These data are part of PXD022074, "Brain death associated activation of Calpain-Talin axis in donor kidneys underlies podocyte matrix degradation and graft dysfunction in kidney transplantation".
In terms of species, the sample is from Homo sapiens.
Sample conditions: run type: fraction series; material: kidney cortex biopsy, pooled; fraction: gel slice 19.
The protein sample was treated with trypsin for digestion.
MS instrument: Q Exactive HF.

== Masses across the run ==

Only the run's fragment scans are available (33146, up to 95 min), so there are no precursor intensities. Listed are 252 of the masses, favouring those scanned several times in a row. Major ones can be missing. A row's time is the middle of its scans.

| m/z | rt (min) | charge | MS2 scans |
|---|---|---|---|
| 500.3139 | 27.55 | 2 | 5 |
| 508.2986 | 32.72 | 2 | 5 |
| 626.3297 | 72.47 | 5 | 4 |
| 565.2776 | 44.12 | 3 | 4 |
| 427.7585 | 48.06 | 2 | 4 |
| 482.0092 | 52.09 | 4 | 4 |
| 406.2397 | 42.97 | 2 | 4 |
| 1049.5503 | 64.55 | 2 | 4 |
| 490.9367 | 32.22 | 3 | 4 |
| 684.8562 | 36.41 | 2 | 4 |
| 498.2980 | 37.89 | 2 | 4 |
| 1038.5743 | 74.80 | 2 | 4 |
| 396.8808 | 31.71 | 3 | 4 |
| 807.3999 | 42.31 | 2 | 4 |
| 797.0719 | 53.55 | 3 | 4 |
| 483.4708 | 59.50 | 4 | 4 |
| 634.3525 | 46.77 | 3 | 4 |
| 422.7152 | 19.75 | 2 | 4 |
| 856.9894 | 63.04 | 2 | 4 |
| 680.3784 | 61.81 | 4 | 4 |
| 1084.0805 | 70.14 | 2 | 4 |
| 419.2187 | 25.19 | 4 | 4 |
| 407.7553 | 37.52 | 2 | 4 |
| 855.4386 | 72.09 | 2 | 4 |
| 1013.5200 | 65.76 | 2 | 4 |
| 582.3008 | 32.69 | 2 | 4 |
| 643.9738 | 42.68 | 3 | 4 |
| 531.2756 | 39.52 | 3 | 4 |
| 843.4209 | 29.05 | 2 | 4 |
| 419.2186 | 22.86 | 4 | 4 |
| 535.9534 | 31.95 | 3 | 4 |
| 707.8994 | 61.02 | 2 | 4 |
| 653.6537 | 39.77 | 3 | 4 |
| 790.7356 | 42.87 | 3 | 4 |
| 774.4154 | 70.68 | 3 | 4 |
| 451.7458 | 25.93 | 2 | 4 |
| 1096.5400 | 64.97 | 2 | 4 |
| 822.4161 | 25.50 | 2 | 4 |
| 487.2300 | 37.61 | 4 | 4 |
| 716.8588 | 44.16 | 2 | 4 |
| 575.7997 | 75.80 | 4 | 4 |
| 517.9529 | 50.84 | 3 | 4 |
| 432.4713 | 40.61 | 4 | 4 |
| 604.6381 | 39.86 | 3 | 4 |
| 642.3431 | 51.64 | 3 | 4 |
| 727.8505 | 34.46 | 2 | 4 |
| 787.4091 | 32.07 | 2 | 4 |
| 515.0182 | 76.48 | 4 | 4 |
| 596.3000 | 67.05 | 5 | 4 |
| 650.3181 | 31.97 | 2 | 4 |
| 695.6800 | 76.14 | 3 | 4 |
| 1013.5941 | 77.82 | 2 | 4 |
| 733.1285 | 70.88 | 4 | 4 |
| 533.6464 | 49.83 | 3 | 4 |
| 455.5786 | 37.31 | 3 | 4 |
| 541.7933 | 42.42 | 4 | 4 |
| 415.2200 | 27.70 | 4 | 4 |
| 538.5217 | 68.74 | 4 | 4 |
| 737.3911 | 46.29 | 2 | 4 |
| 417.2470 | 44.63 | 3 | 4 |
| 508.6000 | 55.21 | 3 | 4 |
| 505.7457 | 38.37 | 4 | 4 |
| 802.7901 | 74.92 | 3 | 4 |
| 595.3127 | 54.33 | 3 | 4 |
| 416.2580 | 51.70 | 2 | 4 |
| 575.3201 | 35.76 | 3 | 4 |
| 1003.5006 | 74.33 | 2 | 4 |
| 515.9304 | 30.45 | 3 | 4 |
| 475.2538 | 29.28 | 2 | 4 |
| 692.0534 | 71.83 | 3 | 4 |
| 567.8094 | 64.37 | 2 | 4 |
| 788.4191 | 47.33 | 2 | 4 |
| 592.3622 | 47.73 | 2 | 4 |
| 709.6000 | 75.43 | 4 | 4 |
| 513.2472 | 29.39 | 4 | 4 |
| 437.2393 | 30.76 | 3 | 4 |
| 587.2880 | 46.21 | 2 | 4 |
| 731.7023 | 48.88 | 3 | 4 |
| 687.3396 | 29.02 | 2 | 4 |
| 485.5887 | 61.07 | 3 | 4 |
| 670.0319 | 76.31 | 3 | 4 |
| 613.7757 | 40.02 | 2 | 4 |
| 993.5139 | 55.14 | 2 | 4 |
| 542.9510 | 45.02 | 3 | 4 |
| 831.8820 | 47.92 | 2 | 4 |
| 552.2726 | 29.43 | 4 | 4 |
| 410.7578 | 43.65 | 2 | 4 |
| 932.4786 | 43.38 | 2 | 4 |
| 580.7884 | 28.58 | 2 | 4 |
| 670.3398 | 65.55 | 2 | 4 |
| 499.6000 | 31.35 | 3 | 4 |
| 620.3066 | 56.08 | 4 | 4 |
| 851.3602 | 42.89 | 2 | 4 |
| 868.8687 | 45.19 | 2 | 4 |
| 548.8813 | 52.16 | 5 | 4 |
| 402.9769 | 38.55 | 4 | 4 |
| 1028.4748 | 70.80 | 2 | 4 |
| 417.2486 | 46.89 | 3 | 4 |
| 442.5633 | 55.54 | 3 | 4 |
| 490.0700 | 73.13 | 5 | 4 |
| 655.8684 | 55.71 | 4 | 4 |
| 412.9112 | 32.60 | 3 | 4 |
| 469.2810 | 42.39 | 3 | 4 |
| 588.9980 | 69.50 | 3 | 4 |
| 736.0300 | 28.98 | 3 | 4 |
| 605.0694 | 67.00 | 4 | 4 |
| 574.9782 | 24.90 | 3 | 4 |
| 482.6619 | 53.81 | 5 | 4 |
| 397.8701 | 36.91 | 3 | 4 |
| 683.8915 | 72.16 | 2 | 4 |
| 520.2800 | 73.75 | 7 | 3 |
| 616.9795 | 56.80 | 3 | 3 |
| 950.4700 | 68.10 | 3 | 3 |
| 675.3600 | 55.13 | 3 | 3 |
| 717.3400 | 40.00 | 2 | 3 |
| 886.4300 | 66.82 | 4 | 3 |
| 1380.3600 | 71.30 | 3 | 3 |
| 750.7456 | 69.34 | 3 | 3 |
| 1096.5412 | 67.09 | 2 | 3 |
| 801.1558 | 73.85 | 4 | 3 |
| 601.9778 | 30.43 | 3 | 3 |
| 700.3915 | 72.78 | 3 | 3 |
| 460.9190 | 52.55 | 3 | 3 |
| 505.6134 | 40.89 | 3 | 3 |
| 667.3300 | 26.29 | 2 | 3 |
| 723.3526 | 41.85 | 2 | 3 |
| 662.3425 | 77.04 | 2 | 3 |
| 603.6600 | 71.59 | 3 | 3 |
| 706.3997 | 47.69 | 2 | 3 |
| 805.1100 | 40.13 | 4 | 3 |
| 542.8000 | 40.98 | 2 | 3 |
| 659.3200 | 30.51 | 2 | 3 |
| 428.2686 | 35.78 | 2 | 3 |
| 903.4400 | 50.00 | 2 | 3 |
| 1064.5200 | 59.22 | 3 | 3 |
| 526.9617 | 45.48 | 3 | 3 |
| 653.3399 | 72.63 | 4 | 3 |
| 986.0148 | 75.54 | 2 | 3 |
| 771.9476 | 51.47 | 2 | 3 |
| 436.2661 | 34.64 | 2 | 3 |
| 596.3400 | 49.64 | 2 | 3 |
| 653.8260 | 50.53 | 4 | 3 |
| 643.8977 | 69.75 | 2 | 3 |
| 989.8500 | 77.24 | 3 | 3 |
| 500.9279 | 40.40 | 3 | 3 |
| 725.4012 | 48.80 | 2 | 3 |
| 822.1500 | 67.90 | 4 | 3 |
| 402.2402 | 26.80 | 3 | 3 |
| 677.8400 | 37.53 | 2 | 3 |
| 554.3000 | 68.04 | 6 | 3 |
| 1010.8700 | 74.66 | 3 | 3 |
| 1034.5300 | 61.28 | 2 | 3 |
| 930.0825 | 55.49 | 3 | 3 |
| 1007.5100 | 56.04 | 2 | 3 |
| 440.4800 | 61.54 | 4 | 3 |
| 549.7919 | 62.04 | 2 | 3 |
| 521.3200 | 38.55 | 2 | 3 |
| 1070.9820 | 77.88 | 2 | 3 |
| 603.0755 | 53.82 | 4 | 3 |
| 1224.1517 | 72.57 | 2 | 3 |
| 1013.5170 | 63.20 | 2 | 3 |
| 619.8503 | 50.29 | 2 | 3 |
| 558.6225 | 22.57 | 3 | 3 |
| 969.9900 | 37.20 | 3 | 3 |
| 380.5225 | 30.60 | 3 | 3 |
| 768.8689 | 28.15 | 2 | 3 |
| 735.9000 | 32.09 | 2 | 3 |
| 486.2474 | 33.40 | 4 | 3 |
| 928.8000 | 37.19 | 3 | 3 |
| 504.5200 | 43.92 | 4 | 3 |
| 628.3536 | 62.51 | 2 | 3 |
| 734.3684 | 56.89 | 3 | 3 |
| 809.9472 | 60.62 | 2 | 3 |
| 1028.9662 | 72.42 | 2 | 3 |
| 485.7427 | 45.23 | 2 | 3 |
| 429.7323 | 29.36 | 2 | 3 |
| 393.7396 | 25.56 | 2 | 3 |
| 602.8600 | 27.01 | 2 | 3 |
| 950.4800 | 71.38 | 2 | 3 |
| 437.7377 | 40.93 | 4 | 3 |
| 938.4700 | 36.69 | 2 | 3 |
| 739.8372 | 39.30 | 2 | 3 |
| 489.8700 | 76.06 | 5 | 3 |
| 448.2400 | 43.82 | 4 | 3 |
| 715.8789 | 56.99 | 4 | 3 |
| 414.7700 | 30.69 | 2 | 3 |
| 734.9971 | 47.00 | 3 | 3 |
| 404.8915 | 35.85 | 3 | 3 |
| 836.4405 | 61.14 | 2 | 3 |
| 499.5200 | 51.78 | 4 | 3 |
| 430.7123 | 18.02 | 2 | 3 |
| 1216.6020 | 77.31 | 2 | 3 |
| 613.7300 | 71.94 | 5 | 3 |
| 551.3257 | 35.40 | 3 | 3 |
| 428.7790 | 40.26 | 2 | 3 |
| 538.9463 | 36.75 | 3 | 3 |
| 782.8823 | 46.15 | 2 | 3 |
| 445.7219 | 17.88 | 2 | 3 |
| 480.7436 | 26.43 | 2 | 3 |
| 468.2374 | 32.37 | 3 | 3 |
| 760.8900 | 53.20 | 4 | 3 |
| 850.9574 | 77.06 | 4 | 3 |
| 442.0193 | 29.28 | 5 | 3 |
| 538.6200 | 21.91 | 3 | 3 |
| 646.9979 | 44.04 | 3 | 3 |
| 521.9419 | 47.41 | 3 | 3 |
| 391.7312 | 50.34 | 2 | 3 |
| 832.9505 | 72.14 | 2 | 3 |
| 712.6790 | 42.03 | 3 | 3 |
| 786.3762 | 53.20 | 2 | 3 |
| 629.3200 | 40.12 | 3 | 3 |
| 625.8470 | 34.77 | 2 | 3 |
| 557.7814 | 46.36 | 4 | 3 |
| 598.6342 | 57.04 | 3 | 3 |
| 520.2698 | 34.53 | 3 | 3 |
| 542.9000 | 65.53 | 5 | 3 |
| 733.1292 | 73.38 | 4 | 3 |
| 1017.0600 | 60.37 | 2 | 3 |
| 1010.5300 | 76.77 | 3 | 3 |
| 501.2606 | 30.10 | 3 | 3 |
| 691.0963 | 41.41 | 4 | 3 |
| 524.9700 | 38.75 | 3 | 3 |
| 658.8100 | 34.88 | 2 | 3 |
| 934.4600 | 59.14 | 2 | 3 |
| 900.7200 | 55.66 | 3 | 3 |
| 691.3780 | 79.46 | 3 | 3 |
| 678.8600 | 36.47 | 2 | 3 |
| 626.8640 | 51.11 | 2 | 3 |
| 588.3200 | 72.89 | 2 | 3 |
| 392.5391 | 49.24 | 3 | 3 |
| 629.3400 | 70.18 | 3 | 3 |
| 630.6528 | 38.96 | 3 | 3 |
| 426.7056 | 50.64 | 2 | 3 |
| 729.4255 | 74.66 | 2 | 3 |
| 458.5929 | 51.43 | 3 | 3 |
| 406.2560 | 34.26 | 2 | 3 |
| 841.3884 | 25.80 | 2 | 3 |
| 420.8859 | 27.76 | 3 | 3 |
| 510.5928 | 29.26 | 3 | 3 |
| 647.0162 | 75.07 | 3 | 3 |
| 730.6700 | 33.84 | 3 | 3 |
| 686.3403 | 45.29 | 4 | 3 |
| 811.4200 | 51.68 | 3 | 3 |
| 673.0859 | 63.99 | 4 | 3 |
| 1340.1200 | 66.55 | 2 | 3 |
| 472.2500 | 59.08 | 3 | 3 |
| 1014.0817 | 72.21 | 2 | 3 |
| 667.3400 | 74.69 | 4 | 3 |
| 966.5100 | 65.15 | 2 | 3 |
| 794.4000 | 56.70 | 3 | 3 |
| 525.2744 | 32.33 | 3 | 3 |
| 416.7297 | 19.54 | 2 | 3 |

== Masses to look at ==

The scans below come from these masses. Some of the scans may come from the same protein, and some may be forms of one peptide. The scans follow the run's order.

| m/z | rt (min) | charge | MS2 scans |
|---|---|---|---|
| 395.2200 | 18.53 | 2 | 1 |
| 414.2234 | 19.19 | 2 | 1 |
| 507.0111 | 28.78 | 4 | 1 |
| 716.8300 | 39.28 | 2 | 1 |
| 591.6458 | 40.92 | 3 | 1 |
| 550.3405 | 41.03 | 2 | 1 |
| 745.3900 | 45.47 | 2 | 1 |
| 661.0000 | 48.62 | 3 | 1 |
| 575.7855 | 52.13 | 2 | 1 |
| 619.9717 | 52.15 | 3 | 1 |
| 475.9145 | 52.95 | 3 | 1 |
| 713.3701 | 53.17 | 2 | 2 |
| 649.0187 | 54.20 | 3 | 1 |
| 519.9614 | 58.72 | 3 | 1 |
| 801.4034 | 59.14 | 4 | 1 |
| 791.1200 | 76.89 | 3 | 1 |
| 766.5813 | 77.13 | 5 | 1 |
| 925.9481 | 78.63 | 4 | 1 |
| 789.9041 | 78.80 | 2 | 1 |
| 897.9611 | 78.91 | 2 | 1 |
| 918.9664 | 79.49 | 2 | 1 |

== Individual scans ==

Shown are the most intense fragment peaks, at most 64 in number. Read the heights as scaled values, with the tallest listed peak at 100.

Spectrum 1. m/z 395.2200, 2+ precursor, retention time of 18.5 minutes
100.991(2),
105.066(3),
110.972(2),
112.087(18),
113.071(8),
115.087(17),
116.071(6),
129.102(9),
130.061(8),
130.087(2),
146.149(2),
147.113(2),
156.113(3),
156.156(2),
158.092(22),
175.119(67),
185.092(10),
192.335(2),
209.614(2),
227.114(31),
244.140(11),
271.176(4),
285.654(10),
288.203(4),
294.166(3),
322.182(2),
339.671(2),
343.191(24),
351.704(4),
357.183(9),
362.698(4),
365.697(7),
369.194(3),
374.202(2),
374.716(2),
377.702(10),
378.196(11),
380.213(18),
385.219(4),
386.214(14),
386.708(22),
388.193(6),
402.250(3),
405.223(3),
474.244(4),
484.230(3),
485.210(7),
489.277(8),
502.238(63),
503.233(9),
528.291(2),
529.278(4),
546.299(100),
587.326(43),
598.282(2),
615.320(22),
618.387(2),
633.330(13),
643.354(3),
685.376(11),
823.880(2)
Putative peptide: SRGSNLR [99%]
Matched peaks: 546.299: y5 | 175.119: y1 | 502.238: b5 | 587.326: a6 | 227.114: b2-NH3 | 343.191: y6-NH3^2 | 615.320: b6 | 158.092: y1-NH3 | 386.708: prec-NH3^2 | 112.087: immonium R-NH3 | 386.214: prec-H2O^2 | 244.140: b2 | 685.376: y6-NH3 | 489.277: y4 | 485.210: b5-NH3 | 388.193: b4 | 351.704: y6^2 | 474.244: a5 | 529.278: y5-NH3 | 288.203: y2 | 385.219: y3-NH3 | 271.176: y2-NH3 | 402.250: y3 | 484.230: b5-H2O | 528.291: y5-H2O

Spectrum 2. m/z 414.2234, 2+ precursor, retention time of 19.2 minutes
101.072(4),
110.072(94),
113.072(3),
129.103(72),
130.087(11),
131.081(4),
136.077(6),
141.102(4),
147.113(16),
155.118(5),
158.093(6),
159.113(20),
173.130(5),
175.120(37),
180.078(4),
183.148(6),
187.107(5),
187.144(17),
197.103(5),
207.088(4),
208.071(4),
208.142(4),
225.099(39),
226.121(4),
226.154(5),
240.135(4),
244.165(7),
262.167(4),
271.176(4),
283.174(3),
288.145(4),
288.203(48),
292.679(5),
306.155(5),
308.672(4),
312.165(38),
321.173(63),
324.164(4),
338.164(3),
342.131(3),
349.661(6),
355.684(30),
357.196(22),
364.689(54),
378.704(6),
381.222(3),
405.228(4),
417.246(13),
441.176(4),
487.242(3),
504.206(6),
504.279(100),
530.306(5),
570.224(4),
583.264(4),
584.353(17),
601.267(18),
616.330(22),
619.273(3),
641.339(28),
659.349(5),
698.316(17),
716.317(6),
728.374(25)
Putative peptide: VSHSELR [99%]
Matched peaks: 504.279: y4 | 110.072: immonium H | 321.173: y5^2 | 364.689: y6^2 | 288.203: y2 | 225.099: internal-SH | 312.165: y5-H2O^2 | 175.120: y1 | 355.684: y6-H2O^2 | 641.339: y5 | 728.374: y6 | 159.113: a2 | 417.246: y3 | 158.093: y1-NH3 | 306.155: b3-H2O | 197.103: internal-SH-CO | 187.107: b2 | 207.088: internal-SH-H2O | 271.176: y2-NH3 | 324.164: b3 | 441.176: internal-SHSE

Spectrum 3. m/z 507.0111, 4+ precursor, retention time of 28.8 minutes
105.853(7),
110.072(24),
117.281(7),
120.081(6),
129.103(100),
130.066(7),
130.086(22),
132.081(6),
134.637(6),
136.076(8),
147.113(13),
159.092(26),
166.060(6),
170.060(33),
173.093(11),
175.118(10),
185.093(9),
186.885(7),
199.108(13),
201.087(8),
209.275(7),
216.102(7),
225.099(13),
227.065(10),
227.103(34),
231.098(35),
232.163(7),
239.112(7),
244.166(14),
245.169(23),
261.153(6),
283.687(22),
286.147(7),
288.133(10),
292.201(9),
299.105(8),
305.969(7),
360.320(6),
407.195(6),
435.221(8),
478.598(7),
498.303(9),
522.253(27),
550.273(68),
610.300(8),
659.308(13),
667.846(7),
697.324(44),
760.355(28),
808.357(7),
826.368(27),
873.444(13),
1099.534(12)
Putative peptide: LKQQIAEDPELTHSSSNK [99%]
Matched peaks: 129.103: y1-H2O | 550.273: y10^2 | 760.355: y7 | 522.253: y5 | 110.072: immonium H | 130.086: y1-NH3 | 147.113: y1 | 873.444: y8 | 659.308: y6 | 1099.534: y10 | 498.303: b4 | 435.221: y4 | 261.153: y2

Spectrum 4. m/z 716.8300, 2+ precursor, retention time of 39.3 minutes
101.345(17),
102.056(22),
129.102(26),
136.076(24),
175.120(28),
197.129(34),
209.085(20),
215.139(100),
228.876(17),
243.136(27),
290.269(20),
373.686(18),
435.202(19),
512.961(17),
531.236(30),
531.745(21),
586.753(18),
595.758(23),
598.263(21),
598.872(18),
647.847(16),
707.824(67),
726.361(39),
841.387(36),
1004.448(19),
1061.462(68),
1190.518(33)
Putative peptide: ELEGYDKYMER [90%]
Matched peaks: 215.139: a2 | 1061.462: y8 | 707.824: prec-H2O^2 | 726.361: y5 | 841.387: y6 | 1190.518: y9 | 531.236: y8^2 | 175.120: y1 | 243.136: b2 | 136.076: immonium Y | 595.758: y9^2 | 102.056: a1 | 598.263: y4 | 435.202: y3 | 1004.448: y7 | 586.753: y9-H2O^2

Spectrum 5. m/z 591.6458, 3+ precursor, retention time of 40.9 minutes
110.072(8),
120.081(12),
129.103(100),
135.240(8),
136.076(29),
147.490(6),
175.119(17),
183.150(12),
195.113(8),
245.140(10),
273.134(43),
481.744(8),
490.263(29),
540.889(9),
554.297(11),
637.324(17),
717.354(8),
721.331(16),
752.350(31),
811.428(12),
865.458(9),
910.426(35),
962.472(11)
Putative peptide: KYYKVEPLDFGGTQK [90%]
Matched peaks: 129.103: y1-H2O | 752.350: y7 | 490.263: y5 | 136.076: immonium Y | 637.324: y6 | 120.081: immonium F | 811.428: b6 | 962.472: y9 | 481.744: y9^2

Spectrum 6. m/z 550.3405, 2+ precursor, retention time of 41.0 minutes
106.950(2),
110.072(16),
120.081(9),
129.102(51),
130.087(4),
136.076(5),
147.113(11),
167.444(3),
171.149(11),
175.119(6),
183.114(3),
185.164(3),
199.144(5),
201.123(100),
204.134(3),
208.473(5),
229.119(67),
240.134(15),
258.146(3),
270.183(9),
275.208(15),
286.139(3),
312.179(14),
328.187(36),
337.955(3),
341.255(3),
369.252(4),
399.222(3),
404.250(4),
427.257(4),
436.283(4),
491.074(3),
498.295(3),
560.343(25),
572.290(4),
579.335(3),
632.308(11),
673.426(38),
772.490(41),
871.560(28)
Putative peptide: DIVVLGVEKK [99%]
Matched peaks: 201.123: a2 | 229.119: b2 | 129.102: y1-H2O | 772.490: y7 | 673.426: y6 | 328.187: b3 | 871.560: y8 | 560.343: y5 | 275.208: y2 | 240.134: internal-EK-H2O | 171.149: internal-VV-CO | 147.113: y1 | 270.183: internal-VLG | 199.144: internal-VV | 404.250: y3 | 436.283: y8^2 | 427.257: b4 | 369.252: internal-VVLG | 130.087: y1-NH3 | 286.139: internal-GVE | 399.222: internal-LGVE | 258.146: internal-EK

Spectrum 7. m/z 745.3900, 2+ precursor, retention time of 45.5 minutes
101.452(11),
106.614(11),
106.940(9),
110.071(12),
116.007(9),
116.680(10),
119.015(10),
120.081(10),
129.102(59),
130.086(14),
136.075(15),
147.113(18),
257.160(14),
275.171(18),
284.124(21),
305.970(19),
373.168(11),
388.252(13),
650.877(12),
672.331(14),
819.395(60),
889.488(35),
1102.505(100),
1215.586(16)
Putative peptide: DRGLTEFPADLQK [90%]
Matched peaks: 1102.505: b10 | 819.395: b7 | 129.102: y1-H2O | 284.124: internal-PAD | 275.171: y2 | 147.113: y1 | 1215.586: b11 | 672.331: b6 | 257.160: y2-H2O | 130.086: y1-NH3 | 388.252: y3 | 120.081: immonium F

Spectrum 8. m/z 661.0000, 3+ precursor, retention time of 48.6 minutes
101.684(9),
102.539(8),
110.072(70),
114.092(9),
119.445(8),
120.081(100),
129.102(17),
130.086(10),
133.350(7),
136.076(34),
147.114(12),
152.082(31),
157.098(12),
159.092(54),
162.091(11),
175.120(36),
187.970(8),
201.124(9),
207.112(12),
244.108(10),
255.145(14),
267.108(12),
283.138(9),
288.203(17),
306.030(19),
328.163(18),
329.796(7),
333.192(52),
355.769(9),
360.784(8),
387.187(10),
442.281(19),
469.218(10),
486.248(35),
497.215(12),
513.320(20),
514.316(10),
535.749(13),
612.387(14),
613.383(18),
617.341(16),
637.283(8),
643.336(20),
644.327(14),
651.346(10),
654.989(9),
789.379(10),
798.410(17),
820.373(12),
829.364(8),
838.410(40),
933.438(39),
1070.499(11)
Putative peptide: [Acetyl]-HSASLIFLHGSGDSGQGLR [70%]
Matched peaks: 120.081: immonium F | 110.072: immonium H | 933.438: y10 | 175.120: y1 | 152.082: a1 | 288.203: y2 | 798.410: b7 | 617.341: y6 | 535.749: y11^2 | 267.108: b2 | 1070.499: y11 | 651.346: b6 | 789.379: y8 | 654.989: prec-H2O^3 | 201.124: internal-SL

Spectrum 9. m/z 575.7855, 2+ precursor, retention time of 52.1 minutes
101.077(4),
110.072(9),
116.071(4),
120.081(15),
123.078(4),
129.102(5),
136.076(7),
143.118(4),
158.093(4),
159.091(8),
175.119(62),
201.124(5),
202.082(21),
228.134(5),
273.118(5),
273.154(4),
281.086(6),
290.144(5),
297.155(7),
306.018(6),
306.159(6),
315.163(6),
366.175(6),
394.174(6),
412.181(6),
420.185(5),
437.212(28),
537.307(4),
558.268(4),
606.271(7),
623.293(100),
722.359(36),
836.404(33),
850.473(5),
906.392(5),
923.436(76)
Putative peptide: GGISNVWFDR [99%]
Matched peaks: 623.293: y4 | 923.436: y7 | 175.119: y1 | 722.359: y5 | 836.404: y6 | 437.212: y3 | 202.082: internal-SN | 120.081: immonium F | 159.091: immonium W | 606.271: y4-NH3 | 297.155: b4-H2O | 315.163: b4 | 412.181: b5-NH3 | 228.134: b3 | 420.185: y3-NH3 | 201.124: internal-IS | 290.144: y2 | 273.118: y2-NH3 | 158.093: y1-NH3

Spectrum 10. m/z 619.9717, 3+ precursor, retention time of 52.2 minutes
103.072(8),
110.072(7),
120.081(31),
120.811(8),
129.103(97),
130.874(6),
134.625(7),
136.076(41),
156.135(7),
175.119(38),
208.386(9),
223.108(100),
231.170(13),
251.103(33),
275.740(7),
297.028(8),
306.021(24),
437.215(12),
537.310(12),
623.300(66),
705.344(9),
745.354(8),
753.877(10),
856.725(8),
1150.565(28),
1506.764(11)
Compared with scan 9, the neutral mass is about 707.34 Da heavier. Recurring here: that scan's y1, y3 and y4.
Putative peptide: SYTPMKGGISNVWFDR [90%]
Matched peaks: 223.108: a2 | 623.300: y4 | 136.076: immonium Y | 175.119: y1 | 251.103: b2 | 120.081: immonium F | 1150.565: y10 | 437.215: y3 | 1506.764: y13 | 753.877: y13^2 | 705.344: y12^2 | 745.354: y13-NH3^2

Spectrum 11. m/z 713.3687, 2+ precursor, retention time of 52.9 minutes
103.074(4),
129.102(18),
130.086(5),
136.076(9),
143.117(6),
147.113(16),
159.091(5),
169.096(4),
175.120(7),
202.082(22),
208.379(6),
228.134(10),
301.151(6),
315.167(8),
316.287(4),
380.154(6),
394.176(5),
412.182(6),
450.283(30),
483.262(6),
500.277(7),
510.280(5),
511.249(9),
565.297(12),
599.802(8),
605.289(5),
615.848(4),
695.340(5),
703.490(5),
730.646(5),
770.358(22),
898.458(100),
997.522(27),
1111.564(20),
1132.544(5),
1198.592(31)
Against scan 9, this peptide measures about 275.17 Da heavier. Recurring here: scan 9's b3 and b4. Moved by the same mass: scan 9's y1 to 450.283 (y3 here), y4 to 898.458 (y6 here), y5 to 997.522 (y7 here), y6 to 1111.564 (y8 here), y7 to 1198.592 (y9 here).
Putative peptide: GGISNVWFDRFK [99%]
Matched peaks: 898.458: y6 | 1198.592: y9 | 450.283: y3 | 997.522: y7 | 202.082: internal-SN | 1111.564: y8 | 129.102: y1-H2O | 147.113: y1 | 228.134: b3 | 511.249: b6-NH3 | 315.167: b4 | 599.802: y9^2 | 301.151: internal-SNV | 412.182: b5-NH3 | 695.340: y5-NH3 | 1132.544: b10 | 159.091: immonium W | 130.086: y1-NH3

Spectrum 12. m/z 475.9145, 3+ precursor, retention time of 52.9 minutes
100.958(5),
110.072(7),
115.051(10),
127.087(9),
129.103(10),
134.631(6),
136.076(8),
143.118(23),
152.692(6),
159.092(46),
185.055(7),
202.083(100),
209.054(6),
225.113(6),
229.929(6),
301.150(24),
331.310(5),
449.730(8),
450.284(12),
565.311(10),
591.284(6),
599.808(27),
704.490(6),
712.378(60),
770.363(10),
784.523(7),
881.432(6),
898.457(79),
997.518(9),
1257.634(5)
Same neutral mass as scan 11, at another charge and at about the same time. The peaks in common include scan 11's y3, y6, y7 and y9^2.
Putative peptide: GGISNVWFDRFK [99%]
Matched peaks: 202.083: internal-SN | 898.457: y6 | 712.378: y5 | 159.092: immonium W | 599.808: y9^2 | 301.150: internal-SNV | 450.284: y3 | 115.051: b2 | 565.311: y4 | 129.103: y1-H2O | 997.518: y7 | 449.730: y6^2 | 881.432: y6-NH3 | 591.284: y9-NH3^2

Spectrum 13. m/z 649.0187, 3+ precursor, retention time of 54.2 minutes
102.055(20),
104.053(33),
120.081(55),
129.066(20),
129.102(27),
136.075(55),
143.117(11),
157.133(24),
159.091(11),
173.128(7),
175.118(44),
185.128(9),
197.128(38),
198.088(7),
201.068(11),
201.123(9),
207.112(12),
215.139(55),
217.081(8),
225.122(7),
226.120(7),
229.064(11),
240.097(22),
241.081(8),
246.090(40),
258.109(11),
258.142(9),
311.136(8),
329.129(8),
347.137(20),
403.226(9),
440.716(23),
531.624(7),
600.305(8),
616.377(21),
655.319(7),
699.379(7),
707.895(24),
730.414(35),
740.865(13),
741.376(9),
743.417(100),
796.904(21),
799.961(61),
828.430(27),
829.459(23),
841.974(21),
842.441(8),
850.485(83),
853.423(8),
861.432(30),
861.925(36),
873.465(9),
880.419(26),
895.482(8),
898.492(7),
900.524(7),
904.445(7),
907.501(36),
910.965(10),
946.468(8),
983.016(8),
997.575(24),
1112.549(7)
Putative peptide: MNTLANRFPAVNSLIQR [99%]
Matched peaks: 743.417: y13^2 | 850.485: y15^2 | 799.961: y14^2 | 215.139: internal-TL | 120.081: immonium F | 175.118: y1 | 246.090: b2 | 197.128: internal-TL-H2O | 907.501: y16^2 | 730.414: y6 | 104.053: immonium M | 157.133: internal-LA-CO | 707.895: y12^2 | 997.575: y9 | 616.377: y5 | 841.974: y15-NH3^2 | 347.137: b3 | 229.064: b2-NH3 | 201.123: internal-SL | 185.128: internal-LA | 329.129: b3-H2O | 173.128: internal-SL-CO | 699.379: y12-NH3^2 | 898.492: y16-H2O^2 | 900.524: y8

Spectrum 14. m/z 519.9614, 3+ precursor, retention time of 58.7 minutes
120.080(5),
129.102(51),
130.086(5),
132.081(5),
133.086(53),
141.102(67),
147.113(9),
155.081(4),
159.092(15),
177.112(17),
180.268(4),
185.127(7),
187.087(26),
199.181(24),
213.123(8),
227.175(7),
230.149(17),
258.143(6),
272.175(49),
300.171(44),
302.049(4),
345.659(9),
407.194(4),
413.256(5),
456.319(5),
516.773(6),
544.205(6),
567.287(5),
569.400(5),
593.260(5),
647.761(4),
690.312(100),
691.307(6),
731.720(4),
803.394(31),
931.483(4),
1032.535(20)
Putative peptide: LWILTKLPGEMEK [99%]
Matched peaks: 690.312: y6 | 129.102: y1-H2O | 272.175: a2 | 300.171: b2 | 803.394: y7 | 199.181: internal-IL-CO | 1032.535: y9 | 230.149: internal-TK | 159.092: immonium W | 345.659: y6^2 | 147.113: y1 | 227.175: internal-IL | 258.143: y2-H2O | 544.205: internal-PGEME | 516.773: y9^2 | 456.319: internal-ILTK | 130.086: y1-NH3 | 593.260: y5 | 413.256: b3 | 407.194: y3 | 931.483: y8 | 155.081: internal-PG

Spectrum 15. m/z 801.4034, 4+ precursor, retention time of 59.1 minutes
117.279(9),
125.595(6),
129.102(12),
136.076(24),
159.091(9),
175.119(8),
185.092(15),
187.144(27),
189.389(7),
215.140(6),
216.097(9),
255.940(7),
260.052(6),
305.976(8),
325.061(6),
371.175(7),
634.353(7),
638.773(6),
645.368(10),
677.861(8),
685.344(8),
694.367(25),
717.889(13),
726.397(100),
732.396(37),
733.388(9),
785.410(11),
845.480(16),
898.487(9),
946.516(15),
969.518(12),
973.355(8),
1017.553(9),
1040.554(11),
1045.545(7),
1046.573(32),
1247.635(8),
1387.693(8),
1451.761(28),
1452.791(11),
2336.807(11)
Putative peptide: LTGVNDKMAEYTNSAGVPSLNAALMHTLQR [90%]
Matched peaks: 726.397: y13^2 | 1451.761: y13 | 187.144: a2 | 136.076: immonium Y | 185.092: internal-PS | 717.889: y13-NH3^2 | 969.518: y8 | 785.410: y6 | 1040.554: y9 | 216.097: internal-TN | 898.487: y7 | 677.861: y12^2 | 175.119: y1 | 634.353: y11^2 | 215.140: b2

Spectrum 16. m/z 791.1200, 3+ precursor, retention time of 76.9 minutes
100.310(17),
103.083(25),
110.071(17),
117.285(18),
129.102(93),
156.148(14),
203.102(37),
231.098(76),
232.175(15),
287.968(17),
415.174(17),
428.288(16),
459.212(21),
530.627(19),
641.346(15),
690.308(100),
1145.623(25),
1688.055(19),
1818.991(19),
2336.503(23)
Putative peptide: TELDILKLWILTKLPGEMEK picked at isotope +1 [60%]
Matched peaks: 690.308: y6 | 129.102: y1-H2O | 231.098: b2 | 203.102: a2 | 1145.623: y10 | 459.212: b4

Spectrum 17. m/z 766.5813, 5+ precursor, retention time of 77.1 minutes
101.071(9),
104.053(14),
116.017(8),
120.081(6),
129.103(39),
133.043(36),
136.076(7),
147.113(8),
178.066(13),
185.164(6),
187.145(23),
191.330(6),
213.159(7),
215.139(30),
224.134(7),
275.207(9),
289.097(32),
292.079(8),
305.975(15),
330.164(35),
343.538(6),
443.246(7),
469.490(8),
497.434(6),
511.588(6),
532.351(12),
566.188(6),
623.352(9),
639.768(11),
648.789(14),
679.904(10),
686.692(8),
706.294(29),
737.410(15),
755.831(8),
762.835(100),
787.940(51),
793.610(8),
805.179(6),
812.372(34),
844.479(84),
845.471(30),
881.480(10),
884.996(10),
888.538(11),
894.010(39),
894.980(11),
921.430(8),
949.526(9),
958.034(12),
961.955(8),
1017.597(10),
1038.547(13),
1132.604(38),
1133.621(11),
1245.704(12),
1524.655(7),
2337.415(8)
Putative peptide: ITNDC[Carbamidomethyl]PEHLESIDVMC[Carbamidomethyl]QVLTDLIDEEVKSGIKK [99%]
Matched peaks: 762.835: b13^2 | 844.479: y15^2 | 787.940: y14^2 | 894.010: y16^2 | 129.103: y1-H2O | 1132.604: y10 | 133.043: immonium C(cam) | 330.164: internal-LES | 812.372: b14^2 | 289.097: internal-C[Carbamidomethyl]Q | 215.139: b2 | 187.145: a2 | 737.410: y13^2 | 648.789: b11^2 | 104.053: immonium M | 532.351: y5 | 1245.704: y11 | 958.034: y17^2 | 888.538: y8 | 639.768: b11-H2O^2 | 679.904: y12^2 | 884.996: y16-H2O^2 | 1017.597: y9 | 101.071: immonium Q | 949.526: y17-NH3^2 | 623.352: y11^2 | 275.207: y2 | 147.113: y1 | 292.079: internal-MC[Carbamidomethyl] | 443.246: internal-LESI | 1524.655: b13 | 213.159: internal-VL | 185.164: internal-VL-CO

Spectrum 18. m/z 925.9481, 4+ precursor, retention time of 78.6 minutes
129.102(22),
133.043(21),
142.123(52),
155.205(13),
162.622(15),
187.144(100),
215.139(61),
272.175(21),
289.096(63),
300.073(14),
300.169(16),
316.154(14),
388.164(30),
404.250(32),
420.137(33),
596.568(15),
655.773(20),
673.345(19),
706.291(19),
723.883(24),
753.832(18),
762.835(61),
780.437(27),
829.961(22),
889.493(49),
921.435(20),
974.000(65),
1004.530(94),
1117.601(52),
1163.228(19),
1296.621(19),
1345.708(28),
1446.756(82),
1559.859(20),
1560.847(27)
Compared with scan 17, the neutral mass is about 128.11 Da lighter. The peaks in common include scan 17's b2 and b13^2. Moved by the same mass, divided by the ion's charge: that scan's y5 to 404.250 (y4 here), y9 to 889.493 (y8 here), y11 to 1117.601 (y10 here), y14^2 to 723.883 (y13^2 here), y15^2 to 780.437 (y14^2 here).
Putative peptide: ITNDC[Carbamidomethyl]PEHLESIDVMC[Carbamidomethyl]QVLTDLIDEEVKSGIK [90%]
Matched peaks: 187.144: a2 | 1004.530: y9 | 1446.756: y13 | 974.000: y17^2 | 289.096: internal-C[Carbamidomethyl]Q | 215.139: b2 | 762.835: b13^2 | 1117.601: y10 | 889.493: y8 | 420.137: internal-MC[Carbamidomethyl]Q | 404.250: y4 | 388.164: internal-C[Carbamidomethyl]QV | 1345.708: y12 | 780.437: y14^2 | 723.883: y13^2 | 129.102: y1-H2O | 829.961: y15^2 | 133.043: immonium C(cam) | 921.435: prec-H2O^4 | 1559.859: y14 | 753.832: b13-H2O^2

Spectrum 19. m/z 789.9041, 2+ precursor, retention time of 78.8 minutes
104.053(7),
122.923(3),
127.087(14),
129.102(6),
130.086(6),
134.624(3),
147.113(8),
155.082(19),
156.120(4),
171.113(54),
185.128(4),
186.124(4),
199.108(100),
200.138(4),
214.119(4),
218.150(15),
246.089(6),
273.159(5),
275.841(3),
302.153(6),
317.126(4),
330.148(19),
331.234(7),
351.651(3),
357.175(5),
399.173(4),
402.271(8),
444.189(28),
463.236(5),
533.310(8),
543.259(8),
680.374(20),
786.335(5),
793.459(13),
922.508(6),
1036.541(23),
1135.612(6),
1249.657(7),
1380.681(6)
Putative peptide: [Gln->pyro-Glu]-QAFNAAAVVHHM[Oxidation]RK [50%]
Matched peaks: 444.189: b4 | 330.148: b3 | 155.082: a2 | 147.113: y1 | 104.053: immonium M | 1249.657: y11 | 1135.612: y10 | 302.153: a3 | 129.102: y1-H2O | 922.508: y7 | 130.086: y1-NH3 | 214.119: internal-AAA

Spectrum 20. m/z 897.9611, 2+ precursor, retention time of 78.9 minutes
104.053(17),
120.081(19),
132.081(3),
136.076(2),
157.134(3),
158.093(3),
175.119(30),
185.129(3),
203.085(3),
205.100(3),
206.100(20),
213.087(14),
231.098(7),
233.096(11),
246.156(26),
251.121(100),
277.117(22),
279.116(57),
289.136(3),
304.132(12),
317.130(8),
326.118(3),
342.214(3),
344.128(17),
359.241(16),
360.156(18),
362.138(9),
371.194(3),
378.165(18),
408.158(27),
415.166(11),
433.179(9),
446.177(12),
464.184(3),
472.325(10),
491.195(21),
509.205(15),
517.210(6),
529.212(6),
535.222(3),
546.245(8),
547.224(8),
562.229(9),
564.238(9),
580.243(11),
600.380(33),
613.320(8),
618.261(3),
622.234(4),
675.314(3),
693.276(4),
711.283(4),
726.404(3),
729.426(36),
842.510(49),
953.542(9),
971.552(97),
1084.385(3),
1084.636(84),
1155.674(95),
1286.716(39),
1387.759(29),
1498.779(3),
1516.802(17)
Putative peptide: MFETMAIEIEQLLAR [99%]
Matched peaks: 251.121: a2 | 971.552: y8 | 1155.674: y10 | 1084.636: y9 | 279.116: b2 | 842.510: y7 | 1286.716: y11 | 729.426: y6 | 600.380: y5 | 175.119: y1 | 1387.759: y12 | 408.158: b3 | 246.156: y2 | 277.117: internal-FE | 491.195: b4-H2O | 120.081: immonium F | 360.156: internal-FET-H2O | 378.165: internal-FET | 344.128: internal-ETM-H2O | 1516.802: y13 | 104.053: immonium M | 359.241: y3 | 509.205: b4 | 213.087: internal-ET-H2O | 304.132: internal-TMA | 233.096: internal-TM | 472.325: y4 | 433.179: internal-ETMA | 953.542: y8-H2O | 362.138: internal-ETM | 231.098: internal-ET | 693.276: b6-H2O | 711.283: b6 | 622.234: b5-H2O | 205.100: internal-TM-CO | 371.194: internal-IEQ | 203.085: internal-MA | 185.129: internal-AI | 342.214: y3-NH3 | 158.093: y1-NH3 | 157.134: internal-AI-CO

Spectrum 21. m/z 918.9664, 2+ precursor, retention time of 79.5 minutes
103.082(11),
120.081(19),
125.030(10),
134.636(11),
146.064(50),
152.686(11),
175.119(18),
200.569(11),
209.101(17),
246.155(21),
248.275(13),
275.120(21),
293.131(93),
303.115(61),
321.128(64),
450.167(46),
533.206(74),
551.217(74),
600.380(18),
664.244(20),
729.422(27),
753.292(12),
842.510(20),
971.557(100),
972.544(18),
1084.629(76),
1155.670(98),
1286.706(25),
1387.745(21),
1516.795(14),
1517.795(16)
Relative to scan 20, the neutral mass is about 42.01 Da heavier. Recurring here: scan 20's y6, y7, y8, y9, y10, y11, y12 and y13. Shifted by that mass: that scan's b2 to 321.128, b3 to 450.167, b4 to 551.217, b6 to 753.292.
Putative peptide: [Delta:H(2)C(2)]-M[Oxidation]FETMAIEIEQLLAR [90%]
Matched peaks: 971.557: y8 | 1155.670: y10 | 293.131: a2 | 1084.629: y9 | 533.206: b4-H2O | 551.217: b4 | 321.128: b2 | 303.115: b2-H2O | 146.064: a1 | 450.167: b3 | 729.422: y6 | 1286.706: y11 | 246.155: y2 | 1387.745: y12 | 664.244: b5-H2O | 842.510: y7 | 120.081: immonium F | 175.119: y1 | 600.380: y5 | 1517.795: y13+i | 1516.795: y13 | 753.292: b6

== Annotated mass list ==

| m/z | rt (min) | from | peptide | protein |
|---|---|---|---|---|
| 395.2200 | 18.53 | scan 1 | SRGSNLR | RPL17 |
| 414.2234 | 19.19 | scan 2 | VSHSELR | PSPH |
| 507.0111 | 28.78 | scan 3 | LKQQIAEDPELTHSSSNK | RAB23 |
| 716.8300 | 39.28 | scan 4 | ELEGYDKYMER | LRRC57 |
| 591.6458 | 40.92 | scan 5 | KYYKVEPLDFGGTQK | HEXB |
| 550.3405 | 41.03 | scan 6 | DIVVLGVEKK | PSMA7 |
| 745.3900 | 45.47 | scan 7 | DRGLTEFPADLQK | LRRC57 |
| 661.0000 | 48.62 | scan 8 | [Acetyl]-HSASLIFLHGSGDSGQGLR (uncertain) | LYPLAL1, if the peptide is right |
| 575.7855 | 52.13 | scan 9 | GGISNVWFDR | LYPLAL1 |
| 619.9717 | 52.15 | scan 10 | SYTPMKGGISNVWFDR | LYPLAL1 |
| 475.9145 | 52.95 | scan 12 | GGISNVWFDRFK | LYPLAL1 |
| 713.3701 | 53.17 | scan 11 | GGISNVWFDRFK | LYPLAL1 |
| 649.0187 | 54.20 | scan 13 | MNTLANRFPAVNSLIQR | GOSR1 |
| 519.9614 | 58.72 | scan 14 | LWILTKLPGEMEK | LYPLAL1 |
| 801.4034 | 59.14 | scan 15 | LTGVNDKMAEYTNSAGVPSLNAALMHTLQR | GOSR1 |
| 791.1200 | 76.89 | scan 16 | TELDILKLWILTKLPGEMEK picked at isotope +1 (uncertain) | LYPLAL1, if the peptide is right |
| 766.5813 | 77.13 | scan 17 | ITNDC[Carbamidomethyl]PEHLESIDVMC[Carbamidomethyl]QVLTDLIDEEVKSGIKK | LYPLAL1 |
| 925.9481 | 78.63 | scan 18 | ITNDC[Carbamidomethyl]PEHLESIDVMC[Carbamidomethyl]QVLTDLIDEEVKSGIK | LYPLAL1 |
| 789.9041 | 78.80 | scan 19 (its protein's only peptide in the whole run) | [Gln->pyro-Glu]-QAFNAAAVVHHM[Oxidation]RK (only a guess) | CAMK1G, if the peptide is right (rests on one peptide) |
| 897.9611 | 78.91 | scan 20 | MFETMAIEIEQLLAR | GOSR1 |
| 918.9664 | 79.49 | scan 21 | [Delta:H(2)C(2)]-M[Oxidation]FETMAIEIEQLLAR | GOSR1 |

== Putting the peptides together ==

- Scans 4 and 7: 2 peptides of Leucine-rich repeat-containing protein 57 (LRRC57, Q8N9N7). These scans cover residues 23-35 and 220-230 of its 239 residues.
- Scans 9, 10, 11, 12, 14, 17 and 18: 6 peptides of Lysophospholipase-like protein 1 (LYPLAL1, Q5VWZ2). These scans cover residues 65-115 and 223-235 of its 237 residues. Scans 8 and 16 may belong here too.
- Scans 13, 15, 20 and 21: 3 peptides of Golgi SNAP receptor complex member 1 (GOSR1, O95249). These scans cover residues 66-110 and 205-221 of its 250 residues.